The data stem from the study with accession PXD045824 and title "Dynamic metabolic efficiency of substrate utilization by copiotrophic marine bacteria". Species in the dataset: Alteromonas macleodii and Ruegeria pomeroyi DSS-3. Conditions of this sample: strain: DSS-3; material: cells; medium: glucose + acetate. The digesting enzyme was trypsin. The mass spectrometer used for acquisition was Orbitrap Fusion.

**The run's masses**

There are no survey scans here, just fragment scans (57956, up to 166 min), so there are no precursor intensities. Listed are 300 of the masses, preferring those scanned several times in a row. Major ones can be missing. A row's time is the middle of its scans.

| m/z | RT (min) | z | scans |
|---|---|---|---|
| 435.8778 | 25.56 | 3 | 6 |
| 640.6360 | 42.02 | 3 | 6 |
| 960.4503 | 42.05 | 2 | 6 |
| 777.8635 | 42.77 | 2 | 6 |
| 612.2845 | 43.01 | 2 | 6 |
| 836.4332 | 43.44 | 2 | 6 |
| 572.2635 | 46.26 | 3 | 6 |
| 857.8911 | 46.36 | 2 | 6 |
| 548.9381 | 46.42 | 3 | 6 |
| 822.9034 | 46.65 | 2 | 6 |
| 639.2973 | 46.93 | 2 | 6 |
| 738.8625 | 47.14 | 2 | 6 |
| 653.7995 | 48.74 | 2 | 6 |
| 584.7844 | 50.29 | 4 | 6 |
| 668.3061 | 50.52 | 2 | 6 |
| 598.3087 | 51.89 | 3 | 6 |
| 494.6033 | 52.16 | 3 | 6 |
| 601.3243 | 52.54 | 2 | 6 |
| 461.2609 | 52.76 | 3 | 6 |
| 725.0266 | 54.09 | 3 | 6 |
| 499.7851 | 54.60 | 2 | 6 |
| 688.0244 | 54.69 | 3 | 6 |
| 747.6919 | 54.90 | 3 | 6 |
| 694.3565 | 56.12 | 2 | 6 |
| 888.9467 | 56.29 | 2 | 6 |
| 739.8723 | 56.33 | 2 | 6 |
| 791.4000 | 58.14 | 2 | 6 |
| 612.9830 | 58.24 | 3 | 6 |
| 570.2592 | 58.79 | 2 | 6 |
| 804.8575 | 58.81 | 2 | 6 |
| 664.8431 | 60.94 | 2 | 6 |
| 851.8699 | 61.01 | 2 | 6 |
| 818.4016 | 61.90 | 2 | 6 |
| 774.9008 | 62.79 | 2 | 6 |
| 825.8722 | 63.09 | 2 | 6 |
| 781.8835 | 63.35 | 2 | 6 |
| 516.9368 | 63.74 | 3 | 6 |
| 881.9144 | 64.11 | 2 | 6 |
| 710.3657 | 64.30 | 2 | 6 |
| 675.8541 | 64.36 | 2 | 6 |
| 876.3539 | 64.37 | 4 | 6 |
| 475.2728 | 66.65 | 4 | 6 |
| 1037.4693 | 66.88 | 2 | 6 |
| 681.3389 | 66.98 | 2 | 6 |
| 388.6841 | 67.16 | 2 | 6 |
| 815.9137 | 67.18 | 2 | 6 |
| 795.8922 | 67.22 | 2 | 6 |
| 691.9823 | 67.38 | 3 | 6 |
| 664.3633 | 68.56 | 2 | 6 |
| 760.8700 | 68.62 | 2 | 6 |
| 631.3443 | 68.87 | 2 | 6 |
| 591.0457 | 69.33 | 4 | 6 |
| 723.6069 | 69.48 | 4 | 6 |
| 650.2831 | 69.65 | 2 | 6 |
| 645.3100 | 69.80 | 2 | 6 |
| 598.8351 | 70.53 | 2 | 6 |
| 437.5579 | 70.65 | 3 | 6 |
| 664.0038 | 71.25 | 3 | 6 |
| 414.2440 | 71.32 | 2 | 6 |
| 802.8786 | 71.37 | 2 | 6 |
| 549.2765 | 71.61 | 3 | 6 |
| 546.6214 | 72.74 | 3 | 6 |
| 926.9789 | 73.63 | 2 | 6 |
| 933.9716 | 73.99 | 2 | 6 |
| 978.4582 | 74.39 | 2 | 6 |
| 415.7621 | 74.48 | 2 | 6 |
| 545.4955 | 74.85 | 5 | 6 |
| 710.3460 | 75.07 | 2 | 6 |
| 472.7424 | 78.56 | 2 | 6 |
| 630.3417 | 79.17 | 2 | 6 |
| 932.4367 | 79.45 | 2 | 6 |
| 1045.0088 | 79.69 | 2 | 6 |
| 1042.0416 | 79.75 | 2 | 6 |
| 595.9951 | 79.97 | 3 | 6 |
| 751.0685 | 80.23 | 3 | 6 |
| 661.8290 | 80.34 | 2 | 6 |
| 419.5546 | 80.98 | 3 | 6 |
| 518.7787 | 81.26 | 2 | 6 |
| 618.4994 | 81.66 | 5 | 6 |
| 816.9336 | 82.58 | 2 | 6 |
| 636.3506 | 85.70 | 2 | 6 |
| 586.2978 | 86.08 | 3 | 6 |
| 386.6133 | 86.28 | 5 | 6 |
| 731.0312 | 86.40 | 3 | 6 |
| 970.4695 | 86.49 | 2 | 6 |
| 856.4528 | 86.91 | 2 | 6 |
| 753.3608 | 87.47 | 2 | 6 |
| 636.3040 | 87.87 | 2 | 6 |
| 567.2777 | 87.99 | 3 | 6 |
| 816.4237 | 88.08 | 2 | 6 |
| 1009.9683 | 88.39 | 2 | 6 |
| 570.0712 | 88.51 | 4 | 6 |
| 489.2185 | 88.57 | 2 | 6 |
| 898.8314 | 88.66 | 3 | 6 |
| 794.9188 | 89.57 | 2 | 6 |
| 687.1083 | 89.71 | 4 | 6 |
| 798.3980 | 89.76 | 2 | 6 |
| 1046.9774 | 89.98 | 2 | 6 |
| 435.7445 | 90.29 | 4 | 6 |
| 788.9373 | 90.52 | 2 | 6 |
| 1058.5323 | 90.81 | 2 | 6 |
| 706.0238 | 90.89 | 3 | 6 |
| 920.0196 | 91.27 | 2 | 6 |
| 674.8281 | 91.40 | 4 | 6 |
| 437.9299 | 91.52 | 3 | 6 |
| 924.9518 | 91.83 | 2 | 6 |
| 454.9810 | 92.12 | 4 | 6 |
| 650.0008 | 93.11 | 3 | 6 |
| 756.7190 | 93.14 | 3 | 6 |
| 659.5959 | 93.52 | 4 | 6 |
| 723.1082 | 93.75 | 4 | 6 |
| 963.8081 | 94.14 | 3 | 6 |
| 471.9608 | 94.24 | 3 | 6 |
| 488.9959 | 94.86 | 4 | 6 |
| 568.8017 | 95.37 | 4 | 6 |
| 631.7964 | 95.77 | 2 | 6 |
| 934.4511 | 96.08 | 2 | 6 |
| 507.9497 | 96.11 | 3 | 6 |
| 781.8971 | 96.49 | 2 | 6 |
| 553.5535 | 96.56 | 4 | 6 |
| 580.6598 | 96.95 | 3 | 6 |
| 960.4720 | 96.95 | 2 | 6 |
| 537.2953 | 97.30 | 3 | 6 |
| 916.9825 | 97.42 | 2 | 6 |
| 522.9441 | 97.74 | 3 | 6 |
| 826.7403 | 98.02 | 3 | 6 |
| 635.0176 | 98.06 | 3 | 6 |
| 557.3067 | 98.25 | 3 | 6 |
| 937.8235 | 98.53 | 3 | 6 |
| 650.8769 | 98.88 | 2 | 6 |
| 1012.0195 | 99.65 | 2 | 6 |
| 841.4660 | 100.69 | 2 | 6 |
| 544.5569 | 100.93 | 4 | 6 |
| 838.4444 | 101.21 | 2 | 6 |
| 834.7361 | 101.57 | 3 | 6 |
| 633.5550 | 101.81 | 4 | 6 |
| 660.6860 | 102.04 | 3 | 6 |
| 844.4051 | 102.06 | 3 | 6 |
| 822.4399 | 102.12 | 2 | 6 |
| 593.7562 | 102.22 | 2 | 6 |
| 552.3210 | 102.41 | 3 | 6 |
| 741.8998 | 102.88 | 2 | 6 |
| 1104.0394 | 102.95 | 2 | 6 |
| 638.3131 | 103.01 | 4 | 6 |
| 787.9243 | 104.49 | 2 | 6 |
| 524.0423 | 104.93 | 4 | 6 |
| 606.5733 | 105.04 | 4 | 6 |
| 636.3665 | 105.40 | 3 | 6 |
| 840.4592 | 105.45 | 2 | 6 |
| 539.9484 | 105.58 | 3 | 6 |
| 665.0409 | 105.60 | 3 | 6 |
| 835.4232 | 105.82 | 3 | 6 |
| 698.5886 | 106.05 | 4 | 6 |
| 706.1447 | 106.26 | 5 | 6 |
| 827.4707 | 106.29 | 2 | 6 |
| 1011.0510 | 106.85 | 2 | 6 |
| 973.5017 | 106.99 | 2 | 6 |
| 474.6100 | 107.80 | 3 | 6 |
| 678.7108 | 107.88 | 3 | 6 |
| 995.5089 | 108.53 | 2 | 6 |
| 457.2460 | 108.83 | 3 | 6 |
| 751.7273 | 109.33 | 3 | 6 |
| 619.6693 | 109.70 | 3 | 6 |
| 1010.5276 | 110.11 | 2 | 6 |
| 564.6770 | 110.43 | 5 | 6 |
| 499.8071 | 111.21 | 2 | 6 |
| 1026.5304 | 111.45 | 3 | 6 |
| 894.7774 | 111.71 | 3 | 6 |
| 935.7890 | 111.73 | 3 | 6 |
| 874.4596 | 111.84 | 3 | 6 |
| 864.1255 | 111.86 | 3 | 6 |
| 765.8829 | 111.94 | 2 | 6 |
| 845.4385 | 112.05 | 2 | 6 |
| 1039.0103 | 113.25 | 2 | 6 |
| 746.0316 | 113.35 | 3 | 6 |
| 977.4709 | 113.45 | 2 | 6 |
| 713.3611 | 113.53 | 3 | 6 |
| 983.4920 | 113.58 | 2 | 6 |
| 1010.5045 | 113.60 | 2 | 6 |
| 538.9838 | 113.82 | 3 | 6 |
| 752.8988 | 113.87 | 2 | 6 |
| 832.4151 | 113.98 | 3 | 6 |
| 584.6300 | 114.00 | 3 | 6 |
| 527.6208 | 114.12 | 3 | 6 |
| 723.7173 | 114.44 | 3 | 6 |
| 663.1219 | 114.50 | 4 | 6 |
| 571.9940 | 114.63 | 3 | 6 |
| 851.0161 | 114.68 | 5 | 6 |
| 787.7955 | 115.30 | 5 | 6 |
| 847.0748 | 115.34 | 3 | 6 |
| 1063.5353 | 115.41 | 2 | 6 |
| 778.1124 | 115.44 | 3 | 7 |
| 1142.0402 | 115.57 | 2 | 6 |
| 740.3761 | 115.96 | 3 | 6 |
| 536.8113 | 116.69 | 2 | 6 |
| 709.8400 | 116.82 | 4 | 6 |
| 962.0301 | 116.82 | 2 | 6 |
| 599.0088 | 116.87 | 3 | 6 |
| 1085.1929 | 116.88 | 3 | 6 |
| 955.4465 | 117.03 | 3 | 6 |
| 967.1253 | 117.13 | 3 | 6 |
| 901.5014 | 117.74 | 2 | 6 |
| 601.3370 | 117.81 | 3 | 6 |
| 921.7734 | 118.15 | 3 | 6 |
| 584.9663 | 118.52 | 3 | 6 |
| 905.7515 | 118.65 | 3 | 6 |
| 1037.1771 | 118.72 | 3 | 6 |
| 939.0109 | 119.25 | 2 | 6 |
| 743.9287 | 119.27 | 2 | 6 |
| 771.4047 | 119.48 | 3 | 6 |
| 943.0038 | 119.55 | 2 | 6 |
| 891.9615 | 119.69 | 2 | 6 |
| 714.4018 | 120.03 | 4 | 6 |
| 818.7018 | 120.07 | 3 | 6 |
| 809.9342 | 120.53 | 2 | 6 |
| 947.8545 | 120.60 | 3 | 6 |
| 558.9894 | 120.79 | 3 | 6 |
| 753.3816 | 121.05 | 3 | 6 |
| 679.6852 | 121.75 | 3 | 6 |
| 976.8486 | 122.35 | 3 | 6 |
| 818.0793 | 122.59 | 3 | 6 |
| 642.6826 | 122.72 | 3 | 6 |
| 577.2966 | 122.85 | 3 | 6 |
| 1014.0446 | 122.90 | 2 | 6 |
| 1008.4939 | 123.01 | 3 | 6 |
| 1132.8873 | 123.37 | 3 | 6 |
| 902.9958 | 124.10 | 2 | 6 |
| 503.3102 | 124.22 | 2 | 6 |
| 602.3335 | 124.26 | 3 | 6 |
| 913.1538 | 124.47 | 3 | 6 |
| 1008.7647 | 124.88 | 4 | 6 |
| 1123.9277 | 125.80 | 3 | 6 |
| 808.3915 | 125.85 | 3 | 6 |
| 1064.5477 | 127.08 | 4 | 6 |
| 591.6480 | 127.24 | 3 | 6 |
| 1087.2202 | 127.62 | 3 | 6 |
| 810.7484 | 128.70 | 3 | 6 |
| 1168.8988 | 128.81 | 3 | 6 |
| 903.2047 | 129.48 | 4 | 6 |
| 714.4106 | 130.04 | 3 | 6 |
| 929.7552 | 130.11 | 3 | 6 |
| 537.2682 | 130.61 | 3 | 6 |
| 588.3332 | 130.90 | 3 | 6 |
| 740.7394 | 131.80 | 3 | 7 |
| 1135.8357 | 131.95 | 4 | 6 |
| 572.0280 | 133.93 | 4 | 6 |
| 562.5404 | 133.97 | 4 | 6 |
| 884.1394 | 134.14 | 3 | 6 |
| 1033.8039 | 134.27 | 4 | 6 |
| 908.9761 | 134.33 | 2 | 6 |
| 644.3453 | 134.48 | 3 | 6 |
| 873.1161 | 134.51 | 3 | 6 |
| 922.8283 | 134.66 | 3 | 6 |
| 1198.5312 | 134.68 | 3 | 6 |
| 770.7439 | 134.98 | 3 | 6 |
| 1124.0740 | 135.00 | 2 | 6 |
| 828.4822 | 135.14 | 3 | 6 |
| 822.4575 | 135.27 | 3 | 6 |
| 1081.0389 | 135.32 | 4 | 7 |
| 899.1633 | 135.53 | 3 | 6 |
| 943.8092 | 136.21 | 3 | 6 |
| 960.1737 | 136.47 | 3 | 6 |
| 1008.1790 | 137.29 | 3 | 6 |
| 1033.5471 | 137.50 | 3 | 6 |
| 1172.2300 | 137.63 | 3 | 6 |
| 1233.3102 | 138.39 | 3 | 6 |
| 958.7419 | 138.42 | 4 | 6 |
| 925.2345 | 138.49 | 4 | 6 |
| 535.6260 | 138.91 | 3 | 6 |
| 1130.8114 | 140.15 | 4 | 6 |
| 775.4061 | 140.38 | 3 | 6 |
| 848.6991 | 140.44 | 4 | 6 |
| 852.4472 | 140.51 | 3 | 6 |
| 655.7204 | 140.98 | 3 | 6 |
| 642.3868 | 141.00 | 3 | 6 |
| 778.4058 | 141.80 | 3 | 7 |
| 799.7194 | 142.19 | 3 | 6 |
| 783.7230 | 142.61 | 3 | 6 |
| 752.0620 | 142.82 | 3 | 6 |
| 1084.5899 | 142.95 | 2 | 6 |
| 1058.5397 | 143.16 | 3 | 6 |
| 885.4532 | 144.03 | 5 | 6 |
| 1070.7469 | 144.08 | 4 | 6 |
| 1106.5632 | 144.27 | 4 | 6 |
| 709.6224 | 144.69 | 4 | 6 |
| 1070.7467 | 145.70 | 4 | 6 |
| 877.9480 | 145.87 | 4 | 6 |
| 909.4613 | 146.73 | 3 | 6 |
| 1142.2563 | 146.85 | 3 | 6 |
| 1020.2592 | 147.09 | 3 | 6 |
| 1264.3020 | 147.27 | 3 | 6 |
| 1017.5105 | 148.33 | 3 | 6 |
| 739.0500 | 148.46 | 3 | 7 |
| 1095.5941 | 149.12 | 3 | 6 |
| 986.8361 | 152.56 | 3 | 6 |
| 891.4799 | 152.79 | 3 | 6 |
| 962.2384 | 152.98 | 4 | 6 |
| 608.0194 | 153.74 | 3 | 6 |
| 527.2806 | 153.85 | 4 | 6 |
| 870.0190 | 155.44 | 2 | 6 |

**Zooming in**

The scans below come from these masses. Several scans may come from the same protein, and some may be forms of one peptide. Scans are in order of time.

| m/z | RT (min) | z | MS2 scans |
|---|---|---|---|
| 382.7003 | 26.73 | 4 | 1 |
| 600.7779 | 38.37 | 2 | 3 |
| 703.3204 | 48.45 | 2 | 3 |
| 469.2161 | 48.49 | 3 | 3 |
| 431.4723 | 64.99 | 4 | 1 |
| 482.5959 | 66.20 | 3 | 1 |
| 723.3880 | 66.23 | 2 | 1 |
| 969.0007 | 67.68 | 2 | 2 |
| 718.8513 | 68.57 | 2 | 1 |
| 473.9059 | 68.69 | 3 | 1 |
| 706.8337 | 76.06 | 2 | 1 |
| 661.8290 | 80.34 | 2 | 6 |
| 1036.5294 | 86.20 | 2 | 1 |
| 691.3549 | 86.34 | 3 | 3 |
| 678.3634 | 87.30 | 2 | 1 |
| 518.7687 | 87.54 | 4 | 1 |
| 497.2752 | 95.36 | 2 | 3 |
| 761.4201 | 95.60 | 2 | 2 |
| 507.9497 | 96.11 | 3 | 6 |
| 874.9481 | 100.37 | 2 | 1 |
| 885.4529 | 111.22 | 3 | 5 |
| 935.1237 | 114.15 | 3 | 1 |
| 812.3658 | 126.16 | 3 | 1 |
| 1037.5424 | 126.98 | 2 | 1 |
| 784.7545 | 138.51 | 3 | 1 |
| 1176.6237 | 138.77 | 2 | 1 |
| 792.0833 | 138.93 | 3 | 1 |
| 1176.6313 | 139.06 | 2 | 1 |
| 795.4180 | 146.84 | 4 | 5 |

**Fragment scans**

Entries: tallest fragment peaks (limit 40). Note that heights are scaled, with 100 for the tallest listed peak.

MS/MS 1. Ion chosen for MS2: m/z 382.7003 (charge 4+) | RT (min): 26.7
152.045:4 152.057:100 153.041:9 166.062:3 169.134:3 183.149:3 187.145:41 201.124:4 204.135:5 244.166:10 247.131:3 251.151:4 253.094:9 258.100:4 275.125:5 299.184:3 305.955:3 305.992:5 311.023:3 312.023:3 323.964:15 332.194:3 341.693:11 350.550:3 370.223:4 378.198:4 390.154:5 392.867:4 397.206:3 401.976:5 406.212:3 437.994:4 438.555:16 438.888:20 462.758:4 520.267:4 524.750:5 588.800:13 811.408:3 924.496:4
Annotation: y2 = 204.135; y4 = 332.194; y7^2 = 341.693; y8 = 811.408; y8^2 = 406.212; y9 = 924.496; y9^2 = 462.758; y10^2 = 520.267; y11^2 = 588.800; y11^3 = 392.867; y12^3 = 438.555; y8-H2O^2 = 397.206; a2 = 187.145; precursor-H2O^4 = 378.198; internal-HHD = 390.154; y12^3 M+1 = 438.888
Possible identities: {"TLHHDIEGRHGAGK": "very high"}

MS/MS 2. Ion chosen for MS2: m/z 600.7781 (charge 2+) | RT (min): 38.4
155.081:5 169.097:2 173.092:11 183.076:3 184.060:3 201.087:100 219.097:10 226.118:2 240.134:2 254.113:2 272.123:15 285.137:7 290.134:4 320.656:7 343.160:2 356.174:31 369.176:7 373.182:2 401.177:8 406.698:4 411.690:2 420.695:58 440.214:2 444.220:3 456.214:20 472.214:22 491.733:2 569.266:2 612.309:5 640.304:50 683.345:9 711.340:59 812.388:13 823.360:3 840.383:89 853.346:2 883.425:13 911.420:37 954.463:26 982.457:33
Annotation: y2 = 219.097; y3 = 290.134; b3 = 401.177; b4 = 472.214; b5 = 569.266; b6 = 640.304; b6^2 = 320.656; b7 = 711.340; b7^2 = 356.174; b8 = 840.383; b8^2 = 420.695; b9 = 911.420; b9^2 = 456.214; b10 = 982.457; b10^2 = 491.733; y2-H2O = 201.087; y3-H2O = 272.123; y4-H2O = 343.160; b8-NH3 = 823.360; b8-H2O^2 = 411.690; a3 = 373.182; a4 = 444.220; a6 = 612.309; a7 = 683.345; a8 = 812.388; a9 = 883.425; a10 = 954.463; internal-AP = 169.097; internal-APA = 240.134; internal-EAPA = 369.176; internal-PAAEA = 440.214
Possible identities: {"RDEAPAAEAAEA": "very high"}

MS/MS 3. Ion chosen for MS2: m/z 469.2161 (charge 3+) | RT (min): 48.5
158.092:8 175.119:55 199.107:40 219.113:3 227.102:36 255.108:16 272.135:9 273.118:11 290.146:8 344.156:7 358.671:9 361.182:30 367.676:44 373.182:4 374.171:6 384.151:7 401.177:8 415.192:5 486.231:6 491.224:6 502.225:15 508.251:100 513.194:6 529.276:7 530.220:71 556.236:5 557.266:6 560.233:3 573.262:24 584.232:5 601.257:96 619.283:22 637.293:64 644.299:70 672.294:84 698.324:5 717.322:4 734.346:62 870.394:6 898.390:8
Annotation: y1 = 175.119; y2 = 290.146; y3 = 361.182; y4 = 508.251; y5 = 637.293; y6 = 734.346; y6^2 = 367.676; b2 = 272.135; b3 = 401.177; b4 = 530.220; b5 = 601.257; b6 = 672.294; b8 = 898.390; y1-NH3 = 158.092; y2-NH3 = 273.118; y3-NH3 = 344.156; y4-NH3 = 491.224; y5-H2O = 619.283; y6-NH3 = 717.322; y6-H2O^2 = 358.671; b2-NH3 = 255.108; b3-NH3 = 384.151; b4-NH3 = 513.194; b5-NH3 = 584.232; a3 = 373.182; a4 = 502.225; a5 = 573.262; a6 = 644.299; a8 = 870.394; internal-PE-CO = 199.107; internal-FA = 219.113; internal-PE = 227.102; internal-PEF = 374.171; internal-REE = 415.192; internal-REEA = 486.231; internal-PEFAD = 560.233
Possible identities: {"DREEAAPEFADR": "very high"}

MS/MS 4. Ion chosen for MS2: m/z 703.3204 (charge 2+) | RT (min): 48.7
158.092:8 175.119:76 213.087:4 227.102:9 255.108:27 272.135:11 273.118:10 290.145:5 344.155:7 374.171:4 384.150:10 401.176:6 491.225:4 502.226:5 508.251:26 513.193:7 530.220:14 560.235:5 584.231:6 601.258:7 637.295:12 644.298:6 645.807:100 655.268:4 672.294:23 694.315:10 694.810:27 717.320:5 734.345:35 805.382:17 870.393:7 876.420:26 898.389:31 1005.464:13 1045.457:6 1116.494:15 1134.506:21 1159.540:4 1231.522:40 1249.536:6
Same neutral mass as scan 3, in a different charge state and at about the same time. The peaks in common include scan 3's b5, b6, b8, y1, y2, y4, y5 and y6.
Annotation: y1 = 175.119; y2 = 290.145; y4 = 508.251; y5 = 637.295; y6 = 734.345; y7 = 805.382; y8 = 876.420; y9 = 1005.464; y10 = 1134.506; y11^2 = 645.807; b2 = 272.135; b3 = 401.176; b4 = 530.220; b5 = 601.258; b6 = 672.294; b8 = 898.389; b9 = 1045.457; b10 = 1116.494; b11 = 1231.522; y1-NH3 = 158.092; y2-NH3 = 273.118; y3-NH3 = 344.155; y4-NH3 = 491.225; y6-NH3 = 717.320; b2-NH3 = 255.108; b3-NH3 = 384.150; b4-NH3 = 513.193; b5-NH3 = 584.231; b6-NH3 = 655.268; a4 = 502.226; a6 = 644.298; a8 = 870.393; precursor-H2O^2 = 694.315; precursor-NH3^2 = 694.810; internal-PE = 227.102; internal-PEF = 374.171; internal-PEFAD = 560.235
Possible identities: {"DREEAAPEFADR": "very high"}

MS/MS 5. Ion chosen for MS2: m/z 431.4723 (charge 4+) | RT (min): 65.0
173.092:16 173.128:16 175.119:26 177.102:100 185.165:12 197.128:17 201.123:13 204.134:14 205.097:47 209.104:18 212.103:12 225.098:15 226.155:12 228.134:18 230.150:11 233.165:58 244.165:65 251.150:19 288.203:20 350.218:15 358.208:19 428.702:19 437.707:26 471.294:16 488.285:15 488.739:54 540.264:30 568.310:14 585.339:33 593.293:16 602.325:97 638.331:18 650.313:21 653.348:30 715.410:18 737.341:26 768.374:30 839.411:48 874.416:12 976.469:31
Annotation: y1 = 175.119; y5 = 540.264; y6 = 653.348; y7 = 768.374; y8 = 839.411; y9 = 976.469; y9^2 = 488.739; y12^2 = 638.331; b2 = 205.097; a2 = 177.102; internal-LGG = 228.134; internal-LVH = 350.218
Possible identities: {"FGATASLVHADLGGHNR": "very high"}

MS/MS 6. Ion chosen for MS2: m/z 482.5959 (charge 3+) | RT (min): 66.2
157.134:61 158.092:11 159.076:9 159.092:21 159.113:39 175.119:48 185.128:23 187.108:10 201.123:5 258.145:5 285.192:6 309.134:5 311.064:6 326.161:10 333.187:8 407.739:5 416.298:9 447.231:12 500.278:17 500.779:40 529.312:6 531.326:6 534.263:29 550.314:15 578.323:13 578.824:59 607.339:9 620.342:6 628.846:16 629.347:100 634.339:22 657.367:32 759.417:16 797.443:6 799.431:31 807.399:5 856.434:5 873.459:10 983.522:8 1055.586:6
Annotation: y1 = 175.119; y3 = 333.187; y4 = 447.231; y5 = 534.263; b7 = 799.431; b9^2 = 500.278; y1-NH3 = 158.092; a2 = 201.123
Possible identities: {"LDRLVSDISNASR": "high"}

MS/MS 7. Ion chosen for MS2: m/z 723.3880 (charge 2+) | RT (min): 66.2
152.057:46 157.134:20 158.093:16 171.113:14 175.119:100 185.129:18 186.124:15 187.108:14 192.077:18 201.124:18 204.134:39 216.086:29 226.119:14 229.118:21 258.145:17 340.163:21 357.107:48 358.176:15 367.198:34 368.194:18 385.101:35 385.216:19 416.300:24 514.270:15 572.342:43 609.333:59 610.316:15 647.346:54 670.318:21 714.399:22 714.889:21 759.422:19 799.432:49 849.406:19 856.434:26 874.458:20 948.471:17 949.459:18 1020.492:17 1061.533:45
Annotation: y1 = 175.119; y6 = 647.346; y8 = 849.406; y9 = 948.471; y11^2 = 609.333; b2 = 229.118; b3 = 385.216; b7 = 799.432; y1-NH3 = 158.093; b3-NH3 = 368.194; a2 = 201.124
Possible identities: {"LDRLVSDISNASR": "very high"}

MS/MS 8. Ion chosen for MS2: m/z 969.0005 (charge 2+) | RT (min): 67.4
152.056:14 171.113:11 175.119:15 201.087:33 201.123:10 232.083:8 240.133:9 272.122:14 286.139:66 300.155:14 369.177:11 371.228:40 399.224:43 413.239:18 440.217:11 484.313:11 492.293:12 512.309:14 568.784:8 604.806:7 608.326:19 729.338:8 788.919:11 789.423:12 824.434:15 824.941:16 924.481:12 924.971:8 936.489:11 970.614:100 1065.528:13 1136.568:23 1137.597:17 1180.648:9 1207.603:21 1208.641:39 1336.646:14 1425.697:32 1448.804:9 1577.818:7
Annotation: y8 = 729.338; y14 = 1425.697; b2 = 171.113; b3 = 286.139; b4 = 399.224; b5 = 512.309; b15^2 = 788.919; b16^2 = 824.434; b18^2 = 924.481; y2-H2O = 201.087; y3-H2O = 272.122; a4 = 371.228; a5 = 484.313; internal-APA = 240.133; internal-ADI = 300.155; internal-EAPA = 369.177; internal-ADIL = 413.239; b15^2 M+1 = 789.423; b16^2 M+1 = 824.941
Possible identities: {"VADILPKRDEAPAAEAAEA": "high"}

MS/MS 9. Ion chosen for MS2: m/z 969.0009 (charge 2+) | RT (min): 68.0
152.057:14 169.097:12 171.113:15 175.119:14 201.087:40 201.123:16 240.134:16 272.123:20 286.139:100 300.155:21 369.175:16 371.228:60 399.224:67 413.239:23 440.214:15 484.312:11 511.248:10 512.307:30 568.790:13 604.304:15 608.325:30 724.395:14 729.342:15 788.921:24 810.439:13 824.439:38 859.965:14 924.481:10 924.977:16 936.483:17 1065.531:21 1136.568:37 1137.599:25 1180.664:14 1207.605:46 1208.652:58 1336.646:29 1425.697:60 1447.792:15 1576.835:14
The same precursor as scan 8. Recurring here: that scan's b3, b4, b5, b15^2, b16^2, b18^2, y8 and y14.
Annotation: y8 = 729.342; y14 = 1425.697; b2 = 171.113; b3 = 286.139; b4 = 399.224; b5 = 512.307; b11 = 1208.652; b14 = 1447.792; b14^2 = 724.395; b15 = 1576.835; b15^2 = 788.921; b16^2 = 824.439; b17^2 = 859.965; b18^2 = 924.481; y2-H2O = 201.087; y3-H2O = 272.123; a4 = 371.228; a5 = 484.312; a11 = 1180.664; internal-AP = 169.097; internal-APA = 240.134; internal-ADI = 300.155; internal-EAPA = 369.175; internal-ADIL = 413.239; internal-PAAEA = 440.214; internal-PAAEAA = 511.248; b18^2 M+1 = 924.977
Possible identities: {"VADILPKRDEAPAAEAAEA": "very high"}

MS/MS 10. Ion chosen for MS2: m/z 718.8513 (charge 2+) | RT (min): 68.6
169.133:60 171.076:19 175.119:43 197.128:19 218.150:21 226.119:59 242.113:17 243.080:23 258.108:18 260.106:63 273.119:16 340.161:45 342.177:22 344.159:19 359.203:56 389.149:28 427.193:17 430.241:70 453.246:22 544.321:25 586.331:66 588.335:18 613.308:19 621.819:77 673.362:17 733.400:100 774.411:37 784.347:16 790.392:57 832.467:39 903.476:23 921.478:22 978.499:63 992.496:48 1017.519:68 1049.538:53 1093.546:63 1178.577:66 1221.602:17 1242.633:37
Annotation: y1 = 175.119; y3 = 359.203; y4 = 430.241; y6 = 586.331; y7 = 733.400; y8 = 832.467; y9 = 992.496; y10 = 1093.546; y12 = 1221.602; b4 = 273.119; b5 = 344.159; y3-NH3 = 342.177; b6-H2O = 427.193
Possible identities: {"SGAGATC[Carbamidomethyl]VFGVAPSR": "very high"}
Likely interfering peptide: MQEAGFTEAQIGR (2+, m/z 719.34): b2 = 260.106; b3 = 389.149; y5 = 544.321; y6 = 673.362; y7 = 774.411; y8 = 921.478; y9 = 978.499; y10 = 1049.538; y11 = 1178.577

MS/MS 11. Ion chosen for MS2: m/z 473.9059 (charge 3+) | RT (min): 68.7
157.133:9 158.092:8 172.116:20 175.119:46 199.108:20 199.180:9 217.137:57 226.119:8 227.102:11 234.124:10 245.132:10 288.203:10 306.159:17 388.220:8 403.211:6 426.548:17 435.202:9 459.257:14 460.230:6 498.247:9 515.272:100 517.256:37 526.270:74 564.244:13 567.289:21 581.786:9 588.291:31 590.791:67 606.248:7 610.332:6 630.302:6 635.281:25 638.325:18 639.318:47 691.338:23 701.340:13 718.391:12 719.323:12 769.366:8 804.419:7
Annotation: y1 = 175.119; y2 = 306.159; y3 = 403.211; y4 = 460.230; y5 = 517.256; y6 = 588.291; y12^2 = 590.791; y13^2 = 639.318; y13^3 = 426.548; b7 = 606.248; y1-NH3 = 158.092; y12-H2O^2 = 581.786
Possible identities: {"AAPEGTGIIAGGPMR and a sodium ion in place of a proton (+21.982 Da), position not fixed by the fragments": "high"}

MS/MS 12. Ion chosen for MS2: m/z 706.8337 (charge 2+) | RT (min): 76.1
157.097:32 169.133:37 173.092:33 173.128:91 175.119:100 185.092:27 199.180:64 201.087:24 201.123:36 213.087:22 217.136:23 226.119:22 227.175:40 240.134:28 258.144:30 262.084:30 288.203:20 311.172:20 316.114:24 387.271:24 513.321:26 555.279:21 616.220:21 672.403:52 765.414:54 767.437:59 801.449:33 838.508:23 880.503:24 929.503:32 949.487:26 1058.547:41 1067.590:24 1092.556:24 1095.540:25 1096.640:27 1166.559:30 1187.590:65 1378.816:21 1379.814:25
Annotation: none
Possible identities: unidentified

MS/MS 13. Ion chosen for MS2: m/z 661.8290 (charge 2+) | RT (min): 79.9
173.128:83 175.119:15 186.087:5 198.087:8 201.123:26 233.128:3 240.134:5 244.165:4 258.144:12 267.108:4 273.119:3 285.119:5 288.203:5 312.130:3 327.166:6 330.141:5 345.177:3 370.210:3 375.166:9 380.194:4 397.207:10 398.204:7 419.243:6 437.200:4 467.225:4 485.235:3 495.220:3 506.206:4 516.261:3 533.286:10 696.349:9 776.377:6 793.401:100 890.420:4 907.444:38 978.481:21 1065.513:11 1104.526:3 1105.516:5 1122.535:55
Annotation: y1 = 175.119; y2 = 288.203; y3 = 419.243; y4 = 533.286; y5 = 696.349; y6 = 793.401; y6^2 = 397.207; y7 = 907.444; y8 = 978.481; y9 = 1065.513; y10 = 1122.535; b2 = 201.123; b3 = 258.144; b4 = 345.177; y4-NH3 = 516.261; y6-NH3 = 776.377; y7-NH3 = 890.420; y10-H2O = 1104.526; y10-NH3 = 1105.516; b3-H2O = 240.134; b4-H2O = 327.166; b5-H2O = 398.204; a2 = 173.128; internal-AN = 186.087; internal-SAN = 273.119; internal-GSAN = 330.141; internal-NPY = 375.166; internal-PYNM = 506.206
Possible identities: {"SLGSANPYNMIR": "very high"}

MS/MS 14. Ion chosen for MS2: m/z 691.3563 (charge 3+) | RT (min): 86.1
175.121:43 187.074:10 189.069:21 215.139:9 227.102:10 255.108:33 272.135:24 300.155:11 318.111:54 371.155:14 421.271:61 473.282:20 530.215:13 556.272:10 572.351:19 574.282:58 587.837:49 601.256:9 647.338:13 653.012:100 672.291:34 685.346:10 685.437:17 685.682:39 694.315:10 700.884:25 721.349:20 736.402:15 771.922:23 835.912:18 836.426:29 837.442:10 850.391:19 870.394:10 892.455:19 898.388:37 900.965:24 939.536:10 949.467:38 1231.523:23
Compared with scan 3, this peptide measures about 666.42 Da heavier. Recurring here: scan 3's b2, b4, b5, b6, b8 and y1. Shifted by that mass, divided by the ion's charge: scan 3's y6^2 to 700.884 (y12^2 here).
Annotation: y1 = 175.121; y4 = 473.282; y5 = 572.351; y6 = 685.437; y7^2 = 421.271; y10^2 = 587.837; y12^2 = 700.884; y13^2 = 736.402; y14^2 = 771.922; y16^2 = 900.965; y17^3 = 653.012; b2 = 272.135; b4 = 530.215; b5 = 601.256; b6 = 672.291; b8 = 898.388; b11 = 1231.523; b12^2 = 694.315; b15^2 = 835.912; b16^2 = 892.455; b17^2 = 949.467; y8-NH3 = 939.536; b2-NH3 = 255.108; a8 = 870.394; precursor-H2O^3 = 685.346; precursor-NH3^3 = 685.682; internal-PE = 227.102
Possible identities: {"DREEAAPEFADRLVAINR": "very high"}
Likely interfering peptide: MGEIVEFPGTDGK (2+, m/z 690.33): b2 = 189.069; b3 = 318.111; y6 = 574.282; y7 = 721.349; y8 = 850.391

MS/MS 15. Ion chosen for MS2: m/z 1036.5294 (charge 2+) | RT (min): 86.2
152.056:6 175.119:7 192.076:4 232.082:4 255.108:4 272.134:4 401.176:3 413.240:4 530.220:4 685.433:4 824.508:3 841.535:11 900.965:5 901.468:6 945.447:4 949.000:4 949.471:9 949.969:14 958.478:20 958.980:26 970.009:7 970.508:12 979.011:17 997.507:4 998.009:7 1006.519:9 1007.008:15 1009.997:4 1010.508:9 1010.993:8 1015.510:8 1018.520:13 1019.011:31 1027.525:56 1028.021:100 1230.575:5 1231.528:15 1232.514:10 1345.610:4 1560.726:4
The same neutral mass as scan 14, at another charge and at about the same time. Shared peaks include that scan's b2, b4, b11, b17^2, y1, y6 and y16^2.
Annotation: y1 = 175.119; y6 = 685.433; y7 = 841.535; y16^2 = 900.965; y17^2 = 979.011; b2 = 272.134; b3 = 401.176; b4 = 530.220; b11 = 1231.528; b17^2 = 949.471; y7-NH3 = 824.508; y17-H2O^2 = 970.009; y17-NH3^2 = 970.508; b2-NH3 = 255.108; precursor-H2O^2 = 1027.525; precursor-NH3^2 = 1028.021; y16^2 M+1 = 901.468; b17^2 M+1 = 949.969
Possible identities: {"DREEAAPEFADRLVAINR": "high"}

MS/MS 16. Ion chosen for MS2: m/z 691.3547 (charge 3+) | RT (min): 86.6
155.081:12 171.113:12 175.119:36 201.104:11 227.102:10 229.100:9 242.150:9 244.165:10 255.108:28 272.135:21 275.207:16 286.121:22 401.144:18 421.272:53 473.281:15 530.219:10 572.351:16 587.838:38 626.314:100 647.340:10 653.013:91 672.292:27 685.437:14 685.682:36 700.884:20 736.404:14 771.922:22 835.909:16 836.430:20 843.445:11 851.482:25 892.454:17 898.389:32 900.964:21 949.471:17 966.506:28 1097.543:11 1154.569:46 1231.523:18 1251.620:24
Same neutral mass as scan 15, at another charge and at about the same time. Shared peaks include that scan's b2, b4, b11, b17^2, y1, y6 and y16^2.
Annotation: y1 = 175.119; y4 = 473.281; y5 = 572.351; y6 = 685.437; y7^2 = 421.272; y10^2 = 587.838; y12^2 = 700.884; y13^2 = 736.404; y14^2 = 771.922; y16^2 = 900.964; y17^3 = 653.013; b2 = 272.135; b4 = 530.219; b6 = 672.292; b8 = 898.389; b11 = 1231.523; b15^2 = 835.909; b16^2 = 892.454; b17^2 = 949.471; b2-NH3 = 255.108; precursor-NH3^3 = 685.682; internal-VA = 171.113; internal-PE = 227.102
Possible identities: {"DREEAAPEFADRLVAINR": "very high"}

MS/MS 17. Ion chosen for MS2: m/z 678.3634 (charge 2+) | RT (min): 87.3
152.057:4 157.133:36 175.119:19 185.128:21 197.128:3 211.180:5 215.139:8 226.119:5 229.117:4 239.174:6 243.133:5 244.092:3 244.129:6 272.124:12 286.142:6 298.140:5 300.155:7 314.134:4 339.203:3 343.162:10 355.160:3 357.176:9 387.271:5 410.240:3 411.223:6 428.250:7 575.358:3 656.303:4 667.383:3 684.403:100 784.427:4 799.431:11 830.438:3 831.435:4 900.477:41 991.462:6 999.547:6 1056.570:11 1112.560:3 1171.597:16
Annotation: y1 = 175.119; y3 = 387.271; y6 = 684.403; y7 = 799.431; y8 = 900.477; y9 = 999.547; y10 = 1056.570; y11 = 1171.597; b2 = 185.128; b3 = 300.155; b4 = 357.176; y6-NH3 = 667.383; a2 = 157.133; internal-EL-CO = 215.139; internal-LD = 229.117; internal-EL = 243.133; internal-DGV = 272.124; internal-LDG = 286.142; internal-PAE = 298.140; internal-TDP = 314.134; internal-PAEL = 411.223
Possible identities: {"ALDGVTDPAELVR": "very high"}

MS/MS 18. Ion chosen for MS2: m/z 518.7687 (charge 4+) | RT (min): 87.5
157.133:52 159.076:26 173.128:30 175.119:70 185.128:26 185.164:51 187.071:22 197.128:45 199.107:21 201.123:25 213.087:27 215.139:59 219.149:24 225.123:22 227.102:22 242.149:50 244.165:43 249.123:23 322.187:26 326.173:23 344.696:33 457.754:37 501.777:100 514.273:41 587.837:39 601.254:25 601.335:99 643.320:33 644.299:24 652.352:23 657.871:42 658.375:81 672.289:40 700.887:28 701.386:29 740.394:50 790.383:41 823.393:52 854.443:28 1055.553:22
Same neutral mass as scan 14, in a different charge state. Shared peaks include that scan's b5, b6, y1, y10^2 and y12^2.
Annotation: y1 = 175.119; y10^2 = 587.837; y11^2 = 652.352; y12^2 = 700.887; b5 = 601.254; b6 = 672.289; a6 = 644.299; precursor-H2O^4 = 514.273; y12^2 M+1 = 701.386
Possible identities: {"DREEAAPEFADRLVAINR": "high"}

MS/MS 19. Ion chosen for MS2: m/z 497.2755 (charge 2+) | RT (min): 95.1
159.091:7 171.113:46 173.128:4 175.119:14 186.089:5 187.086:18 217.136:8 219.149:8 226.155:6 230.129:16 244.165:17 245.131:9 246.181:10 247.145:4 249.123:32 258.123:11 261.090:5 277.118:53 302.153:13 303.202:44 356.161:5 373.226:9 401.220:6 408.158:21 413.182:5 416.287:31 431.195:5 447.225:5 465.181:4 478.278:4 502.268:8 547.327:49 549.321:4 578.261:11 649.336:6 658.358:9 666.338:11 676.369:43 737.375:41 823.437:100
Annotation: y2 = 246.181; y3 = 303.202; y4 = 416.287; y5 = 547.327; y6 = 676.369; y7 = 823.437; b2 = 171.113; b4 = 447.225; b5 = 578.261; y6-H2O = 658.358; internal-ML-CO = 217.136; internal-VF-CO = 219.149; internal-ML = 245.131; internal-VF = 247.145; internal-FE-CO = 249.123; internal-EM = 261.090; internal-FE = 277.118; internal-MLG = 302.153; internal-MLGV = 401.220; internal-FEM = 408.158; internal-EMLG = 431.195
Possible identities: {"AVFEMLGVK": "very high"}

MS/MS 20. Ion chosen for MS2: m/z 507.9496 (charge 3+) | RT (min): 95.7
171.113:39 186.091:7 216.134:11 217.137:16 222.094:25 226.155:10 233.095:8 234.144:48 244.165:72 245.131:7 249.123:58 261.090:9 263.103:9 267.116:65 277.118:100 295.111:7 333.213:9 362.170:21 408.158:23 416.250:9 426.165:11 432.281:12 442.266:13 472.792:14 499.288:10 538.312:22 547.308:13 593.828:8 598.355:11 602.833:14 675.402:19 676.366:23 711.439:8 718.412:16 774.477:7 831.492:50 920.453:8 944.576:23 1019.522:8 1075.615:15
Against scan 19, this peptide measures about 528.29 Da heavier. The peaks in common include scan 19's b2. Shifted by that mass: that scan's y2 to 774.477 (y7 here), y3 to 831.492 (y8 here), y4 to 944.576 (y9 here), y5 to 1075.615 (y10 here).
Annotation: y2 = 234.144; y3 = 333.213; y4 = 432.281; y5 = 547.308; y6 = 675.402; y7 = 774.477; y8 = 831.492; y8^2 = 416.250; y9 = 944.576; y9^2 = 472.792; y10 = 1075.615; y10^2 = 538.312; y11^2 = 602.833; y12^2 = 676.366; b2 = 171.113; y2-H2O = 216.134; y11-H2O^2 = 593.828; internal-FEM = 408.158; internal-VKDV = 442.266
Possible identities: {"AVFEMLGVKDVVSK": "very high"}

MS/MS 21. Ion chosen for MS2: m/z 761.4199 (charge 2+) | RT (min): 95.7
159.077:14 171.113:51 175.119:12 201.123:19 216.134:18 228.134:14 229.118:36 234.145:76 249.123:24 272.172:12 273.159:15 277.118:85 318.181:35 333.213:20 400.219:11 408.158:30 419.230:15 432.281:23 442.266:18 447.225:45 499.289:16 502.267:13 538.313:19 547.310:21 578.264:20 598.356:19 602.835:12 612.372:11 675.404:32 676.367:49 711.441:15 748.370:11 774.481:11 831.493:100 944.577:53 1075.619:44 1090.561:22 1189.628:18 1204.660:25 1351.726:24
The same neutral mass as scan 20, at another charge and at about the same time. The peaks in common include that scan's y5, y6, y8, y9, y10, y10^2, y11^2 and y12^2.
Annotation: y2 = 234.145; y3 = 333.213; y4 = 432.281; y5 = 547.310; y6 = 675.404; y8 = 831.493; y9 = 944.577; y10 = 1075.619; y10^2 = 538.313; y11 = 1204.660; y11^2 = 602.835; y12 = 1351.726; y12^2 = 676.367; b2 = 171.113; b3 = 318.181; b4 = 447.225; b5 = 578.264; b7 = 748.370; b10 = 1090.561; b11 = 1189.628; y2-H2O = 216.134; a4 = 419.230; internal-FE-CO = 249.123; internal-FE = 277.118; internal-GVKD = 400.219; internal-FEM = 408.158; internal-VKDV = 442.266
Possible identities: {"AVFEMLGVKDVVSK": "very high"}

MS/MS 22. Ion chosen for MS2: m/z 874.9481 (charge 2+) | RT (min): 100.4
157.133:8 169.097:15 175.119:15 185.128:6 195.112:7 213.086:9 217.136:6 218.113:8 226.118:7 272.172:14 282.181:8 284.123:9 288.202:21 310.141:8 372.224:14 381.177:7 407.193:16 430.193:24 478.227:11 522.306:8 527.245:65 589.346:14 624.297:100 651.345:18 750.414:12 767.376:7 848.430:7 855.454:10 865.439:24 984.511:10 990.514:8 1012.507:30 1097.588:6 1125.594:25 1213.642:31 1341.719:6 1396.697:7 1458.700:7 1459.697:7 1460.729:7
Annotation: y2 = 218.113; y4 = 430.193; y5 = 527.245; y6 = 624.297; b5 = 522.306; b6 = 651.345; b7 = 750.414; b8 = 865.439; b9 = 1012.507; b10 = 1125.594; a9 = 984.511; internal-AL-CO = 157.133; internal-AL = 185.128; internal-PP = 195.112; internal-PD = 213.086; internal-PDA = 284.123; internal-PPD = 310.141; internal-PPDA = 381.177; internal-PPPD = 407.193; internal-PPPDA = 478.227
Possible identities: {"ISALHEVDFLPPPDAQ": "very high"}

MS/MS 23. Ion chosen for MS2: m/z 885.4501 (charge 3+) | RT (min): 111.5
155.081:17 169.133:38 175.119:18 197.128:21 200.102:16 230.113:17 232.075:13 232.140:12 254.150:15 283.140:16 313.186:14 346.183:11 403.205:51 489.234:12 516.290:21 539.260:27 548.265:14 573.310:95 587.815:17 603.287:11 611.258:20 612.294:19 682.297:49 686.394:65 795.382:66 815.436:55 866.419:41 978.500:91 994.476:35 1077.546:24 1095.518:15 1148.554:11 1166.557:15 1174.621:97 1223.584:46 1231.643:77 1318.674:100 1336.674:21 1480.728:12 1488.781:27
Annotation: y1 = 175.119; y2 = 232.140; y3 = 346.183; y4 = 403.205; y5 = 516.290; y6 = 573.310; y7 = 686.394; y8 = 815.436; y9 = 978.500; y11 = 1174.621; y11^2 = 587.815; y12 = 1231.643; y13 = 1318.674; y15 = 1488.781; b2 = 232.075; b5 = 611.258; b6 = 682.297; b7 = 795.382; b8 = 866.419; b9 = 994.476; b10 = 1095.518; b10^2 = 548.265; b11 = 1166.557; b12 = 1223.584; b12^2 = 612.294; b13 = 1336.674; b15 = 1480.728; b9-NH3^2 = 489.234; b10-H2O^2 = 539.260; b11-H2O = 1148.554; b12-H2O^2 = 603.287; internal-GP = 155.081; internal-PV-CO = 169.133; internal-PV = 197.128; internal-AQ = 200.102; internal-QT = 230.113; internal-GPV = 254.150; internal-IAQ = 313.186
Possible identities: {"AC[Carbamidomethyl]LEHAIAQTAGLSGPVYELGLGNGR": "very high"}

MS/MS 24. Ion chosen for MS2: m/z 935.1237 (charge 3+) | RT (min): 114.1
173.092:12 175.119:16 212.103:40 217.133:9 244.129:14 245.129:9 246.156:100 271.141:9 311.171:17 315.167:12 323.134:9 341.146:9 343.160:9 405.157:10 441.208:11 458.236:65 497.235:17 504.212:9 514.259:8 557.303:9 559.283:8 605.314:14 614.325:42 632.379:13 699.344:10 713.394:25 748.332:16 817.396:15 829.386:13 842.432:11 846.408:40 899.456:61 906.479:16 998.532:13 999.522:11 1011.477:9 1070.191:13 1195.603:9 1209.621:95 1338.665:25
Annotation: none
Possible identities: no peptide assigned
Some peaks fit a peptide that may have been co-isolated: TAAAQAANFPFC[Carbamidomethyl]TIEPNVGEVGVPDAR (3+, m/z 934.78): b2 = 173.092; y1 = 175.119; b3 = 244.129; y2 = 246.156; b4 = 315.167; y4 = 458.236; b6 = 514.259; y5 = 557.303; y6 = 614.325; b8 = 699.344; y7 = 713.394; y8 = 842.432; b9 = 846.408; y9 = 899.456; y10 = 998.532; y12 = 1209.621; y13 = 1338.665

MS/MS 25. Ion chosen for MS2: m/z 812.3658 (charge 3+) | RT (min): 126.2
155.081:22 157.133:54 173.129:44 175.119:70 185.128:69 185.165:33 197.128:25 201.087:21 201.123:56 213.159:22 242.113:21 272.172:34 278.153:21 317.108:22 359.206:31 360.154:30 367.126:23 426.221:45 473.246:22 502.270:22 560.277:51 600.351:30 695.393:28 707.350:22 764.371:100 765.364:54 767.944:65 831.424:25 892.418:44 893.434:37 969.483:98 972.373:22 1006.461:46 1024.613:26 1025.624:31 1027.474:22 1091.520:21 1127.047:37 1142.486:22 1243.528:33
Annotation: y1 = 175.119; y3 = 359.206; y4 = 473.246; y5 = 560.277; y6 = 707.350; y7 = 764.371; y9 = 892.418; y10 = 1006.461; b2 = 201.123; a2 = 173.129; internal-PFD = 360.154
Possible identities: {"SLADDNPFDASFFNGAGFSNPSR picked at isotope +2": "high"}

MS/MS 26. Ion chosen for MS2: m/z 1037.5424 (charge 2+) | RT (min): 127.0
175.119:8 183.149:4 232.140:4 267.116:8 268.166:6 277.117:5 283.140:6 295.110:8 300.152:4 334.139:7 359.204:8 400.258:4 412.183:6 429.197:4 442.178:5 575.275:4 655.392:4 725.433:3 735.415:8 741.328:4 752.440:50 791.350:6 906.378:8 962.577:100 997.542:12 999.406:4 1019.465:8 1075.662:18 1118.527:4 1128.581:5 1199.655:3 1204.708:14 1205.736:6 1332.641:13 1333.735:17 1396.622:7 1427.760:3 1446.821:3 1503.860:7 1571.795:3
Annotation: y1 = 175.119; y2 = 232.140; y7 = 655.392; y8 = 752.440; y10 = 962.577; y11 = 1075.662; y12 = 1204.708; y13 = 1333.735; y14 = 1446.821; y15 = 1503.860; b2 = 295.110; b3 = 442.178; b6 = 741.328; b8 = 999.406; y8-NH3 = 735.415; a2 = 267.116; internal-FE = 277.117; internal-EGL = 300.152; internal-FEG = 334.139; internal-EGLE = 429.197
Possible identities: {"MYFEGLEELPLPPGAVVGR": "very high"}

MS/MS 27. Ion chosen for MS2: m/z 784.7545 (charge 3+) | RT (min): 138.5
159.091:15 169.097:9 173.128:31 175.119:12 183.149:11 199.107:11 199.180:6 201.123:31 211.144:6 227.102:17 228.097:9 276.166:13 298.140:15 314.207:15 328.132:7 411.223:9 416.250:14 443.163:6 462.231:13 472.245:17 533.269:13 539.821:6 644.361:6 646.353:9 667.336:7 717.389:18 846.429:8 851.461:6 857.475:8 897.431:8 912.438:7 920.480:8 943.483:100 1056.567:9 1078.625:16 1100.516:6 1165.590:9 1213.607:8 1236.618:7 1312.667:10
Annotation: y1 = 175.119; y2 = 276.166; y4 = 462.231; y5 = 533.269; y6 = 646.353; y7 = 717.389; y8 = 846.429; y9 = 943.483; y9^2 = 472.245; y10 = 1056.567; b9 = 912.438; b3-H2O = 228.097; b12-H2O = 1165.590; internal-AP = 169.097; internal-SL-CO = 173.128; internal-LP-CO = 183.149; internal-PE-CO = 199.107; internal-SL = 201.123; internal-LP = 211.144; internal-PE = 227.102; internal-PEA = 298.140; internal-SLL = 314.207; internal-PALE = 411.223; internal-PALEQQ = 667.336
Possible identities: {"SSAPALEQQIASLLPEALAGETR": "high"}

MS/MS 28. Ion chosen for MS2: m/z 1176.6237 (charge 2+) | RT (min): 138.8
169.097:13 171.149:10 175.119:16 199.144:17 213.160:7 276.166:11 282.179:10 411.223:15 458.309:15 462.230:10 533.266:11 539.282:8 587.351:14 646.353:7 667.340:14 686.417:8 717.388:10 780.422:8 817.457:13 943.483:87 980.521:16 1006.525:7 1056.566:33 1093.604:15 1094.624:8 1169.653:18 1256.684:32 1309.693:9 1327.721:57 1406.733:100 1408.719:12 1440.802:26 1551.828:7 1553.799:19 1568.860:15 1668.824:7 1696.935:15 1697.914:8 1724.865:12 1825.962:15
Same neutral mass as scan 27, in a different charge state and at about the same time. Recurring here: that scan's y1, y2, y4, y5, y6, y7, y9 and y10.
Annotation: y1 = 175.119; y2 = 276.166; y4 = 462.230; y5 = 533.266; y6 = 646.353; y7 = 717.388; y9 = 943.483; y10 = 1056.566; y11 = 1169.653; y12 = 1256.684; y13 = 1327.721; y14 = 1440.802; y15 = 1568.860; y16 = 1696.935; y17 = 1825.962; y15-NH3 = 1551.828; internal-AP = 169.097; internal-PAL = 282.179; internal-PALE = 411.223; internal-PALEQ = 539.282; internal-PALEQQ = 667.340
Possible identities: {"SSAPALEQQIASLLPEALAGETR": "very high"}

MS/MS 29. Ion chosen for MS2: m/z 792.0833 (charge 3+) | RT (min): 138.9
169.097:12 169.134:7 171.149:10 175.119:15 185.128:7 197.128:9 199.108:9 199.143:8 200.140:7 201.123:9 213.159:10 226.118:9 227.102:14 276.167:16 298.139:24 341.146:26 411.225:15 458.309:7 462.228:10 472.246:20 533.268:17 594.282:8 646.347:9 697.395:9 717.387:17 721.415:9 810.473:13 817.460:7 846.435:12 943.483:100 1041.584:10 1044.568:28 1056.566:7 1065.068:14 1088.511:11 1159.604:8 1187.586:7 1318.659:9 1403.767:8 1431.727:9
Annotation: y1 = 175.119; y2 = 276.167; y4 = 462.228; y5 = 533.268; y6 = 646.347; y7 = 717.387; y8 = 846.435; y9 = 943.483; y9^2 = 472.246; y10 = 1056.566; y20^2 = 1065.068; b13 = 1318.659; b14 = 1431.727; internal-AP = 169.097; internal-AL = 185.128; internal-PE-CO = 199.108; internal-SL = 201.123; internal-PE = 227.102; internal-PEA = 298.139; internal-LPEA = 411.225
Possible identities: {"SSAPALEQQIASLLPEALAGETR plus a sodium ion in place of a proton (+21.982 Da), site not determined": "low"}

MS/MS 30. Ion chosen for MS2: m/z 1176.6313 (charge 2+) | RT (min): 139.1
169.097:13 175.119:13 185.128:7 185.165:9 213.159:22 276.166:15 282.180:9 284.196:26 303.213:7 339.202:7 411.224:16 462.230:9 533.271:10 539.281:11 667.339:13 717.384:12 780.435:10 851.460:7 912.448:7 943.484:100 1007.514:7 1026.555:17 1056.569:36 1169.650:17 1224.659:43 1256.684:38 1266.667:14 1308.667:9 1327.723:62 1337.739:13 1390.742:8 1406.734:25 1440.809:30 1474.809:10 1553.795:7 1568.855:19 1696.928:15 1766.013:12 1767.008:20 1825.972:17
Same neutral mass as scan 27, at another charge. Shared peaks include that scan's b9, y1, y2, y4, y5, y7, y9 and y10.
Annotation: y1 = 175.119; y2 = 276.166; y4 = 462.230; y5 = 533.271; y7 = 717.384; y9 = 943.484; y10 = 1056.569; y11 = 1169.650; y12 = 1256.684; y13 = 1327.723; y14 = 1440.809; y15 = 1568.855; y16 = 1696.928; y17 = 1825.972; b9 = 912.448; b10-H2O = 1007.514; internal-AP = 169.097; internal-AL = 185.128; internal-PAL = 282.180; internal-PALE = 411.224; internal-PALEQ = 539.281; internal-PALEQQ = 667.339
Possible identities: {"SSAPALEQQIASLLPEALAGETR": "high"}

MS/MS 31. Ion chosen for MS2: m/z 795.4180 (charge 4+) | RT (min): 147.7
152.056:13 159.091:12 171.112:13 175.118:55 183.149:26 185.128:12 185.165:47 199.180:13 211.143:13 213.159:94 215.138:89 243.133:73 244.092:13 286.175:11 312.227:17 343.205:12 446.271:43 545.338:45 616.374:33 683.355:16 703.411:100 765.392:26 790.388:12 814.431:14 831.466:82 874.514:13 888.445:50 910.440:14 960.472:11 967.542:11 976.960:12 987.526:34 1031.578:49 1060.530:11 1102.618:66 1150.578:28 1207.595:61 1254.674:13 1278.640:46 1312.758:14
Annotation: y1 = 175.118; y4 = 446.271; y5 = 545.338; y6 = 616.374; y7 = 703.411; y8 = 831.466; y10 = 1031.578; y11 = 1102.618; y13 = 1312.758; y18^2 = 967.542; y24^2 = 1254.674; b2 = 243.133; y7-H2O^2 = 343.205; y8-NH3 = 814.431; a2 = 215.138; internal-VA = 171.112; internal-PL-CO = 183.149; internal-LA = 185.128; internal-PL = 211.143; internal-NE = 244.092
Possible identities: {"IEGNEQFAADVAHEIKNPLASLQSAVGTLR": "high"}

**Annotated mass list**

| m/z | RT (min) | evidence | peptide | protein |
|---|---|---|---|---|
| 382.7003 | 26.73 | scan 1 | TLHHDIEGRHGAGK | rpsE |
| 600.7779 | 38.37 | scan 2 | RDEAPAAEAAEA | rpsE |
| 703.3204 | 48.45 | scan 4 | DREEAAPEFADR | rpsE |
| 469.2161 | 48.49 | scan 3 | DREEAAPEFADR | rpsE |
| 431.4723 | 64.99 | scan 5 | FGATASLVHADLGGHNR | S-adenosyl-L-methionine methyltransferase (Q5LVY3) |
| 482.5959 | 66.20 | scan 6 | LDRLVSDISNASR | chvG |
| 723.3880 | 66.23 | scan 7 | LDRLVSDISNASR | chvG |
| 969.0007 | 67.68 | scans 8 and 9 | VADILPKRDEAPAAEAAEA | rpsE |
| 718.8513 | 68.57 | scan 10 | SGAGATC[Carbamidomethyl]VFGVAPSR | Cupin family protein (Q5LPA1) |
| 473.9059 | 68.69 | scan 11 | AAPEGTGIIAGGPMR + a sodium ion in place of a proton (+21.982 Da) (site open) | rpsE |
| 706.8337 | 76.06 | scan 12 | no label | - |
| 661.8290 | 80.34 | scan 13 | SLGSANPYNMIR | rpsE |
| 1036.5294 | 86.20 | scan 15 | DREEAAPEFADRLVAINR | rpsE |
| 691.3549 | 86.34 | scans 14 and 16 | DREEAAPEFADRLVAINR | rpsE |
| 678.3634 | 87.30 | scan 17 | ALDGVTDPAELVR | Cupin family protein (Q5LPA1) |
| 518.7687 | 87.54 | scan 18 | DREEAAPEFADRLVAINR | rpsE |
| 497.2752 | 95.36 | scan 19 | AVFEMLGVK | rpsE |
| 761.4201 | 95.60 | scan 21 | AVFEMLGVKDVVSK | rpsE |
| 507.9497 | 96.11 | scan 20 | AVFEMLGVKDVVSK | rpsE |
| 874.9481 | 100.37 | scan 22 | ISALHEVDFLPPPDAQ | Cupin family protein (Q5LPA1) |
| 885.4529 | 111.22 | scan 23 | AC[Carbamidomethyl]LEHAIAQTAGLSGPVYELGLGNGR | S-adenosyl-L-methionine methyltransferase (Q5LVY3) |
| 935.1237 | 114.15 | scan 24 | no label | - |
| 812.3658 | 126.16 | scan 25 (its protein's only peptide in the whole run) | SLADDNPFDASFFNGAGFSNPSR picked at isotope +2 | Lipoprotein, putative (Q5LU32) (rests on one peptide) |
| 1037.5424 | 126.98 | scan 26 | MYFEGLEELPLPPGAVVGR | S-adenosyl-L-methionine methyltransferase (Q5LVY3) |
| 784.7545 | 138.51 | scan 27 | SSAPALEQQIASLLPEALAGETR | chvG |
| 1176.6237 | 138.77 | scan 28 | SSAPALEQQIASLLPEALAGETR | chvG |
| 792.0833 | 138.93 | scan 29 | SSAPALEQQIASLLPEALAGETR and a sodium ion in place of a proton (+21.982 Da), position not fixed by the fragments (only a guess) | chvG, if the peptide is right |
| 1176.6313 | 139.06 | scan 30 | SSAPALEQQIASLLPEALAGETR | chvG |
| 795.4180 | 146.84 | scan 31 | IEGNEQFAADVAHEIKNPLASLQSAVGTLR | chvG |

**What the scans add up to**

- Scans 1, 2, 3, 4, 8, 9, 11, 13, 14, 15, 16, 18, 19, 20 and 21: 9 peptides of Small ribosomal subunit protein uS5 (rpsE, Q5LW41). These scans cover residues 13-30, 91-104, 109-149 and 172-190 of its 190 residues.
- Scans 5, 23 and 26: 3 peptides of S-adenosyl-L-methionine methyltransferase (SPO0562, Q5LVY3). These scans cover residues 27-52, 102-118 and 148-166 of its 173 residues.
- Scans 6, 7, 27, 28, 30 and 31: 3 peptides of histidine kinase (chvG, Q5LVJ0). These scans cover residues 188-210, 338-367 and 389-401 of its 569 residues. Scan 29 may belong here too.
- Scans 10, 17 and 22: 3 peptides of Cupin family protein (SPO2947, Q5LPA1). These scans cover residues 103-117 and 125-153 of its 153 residues.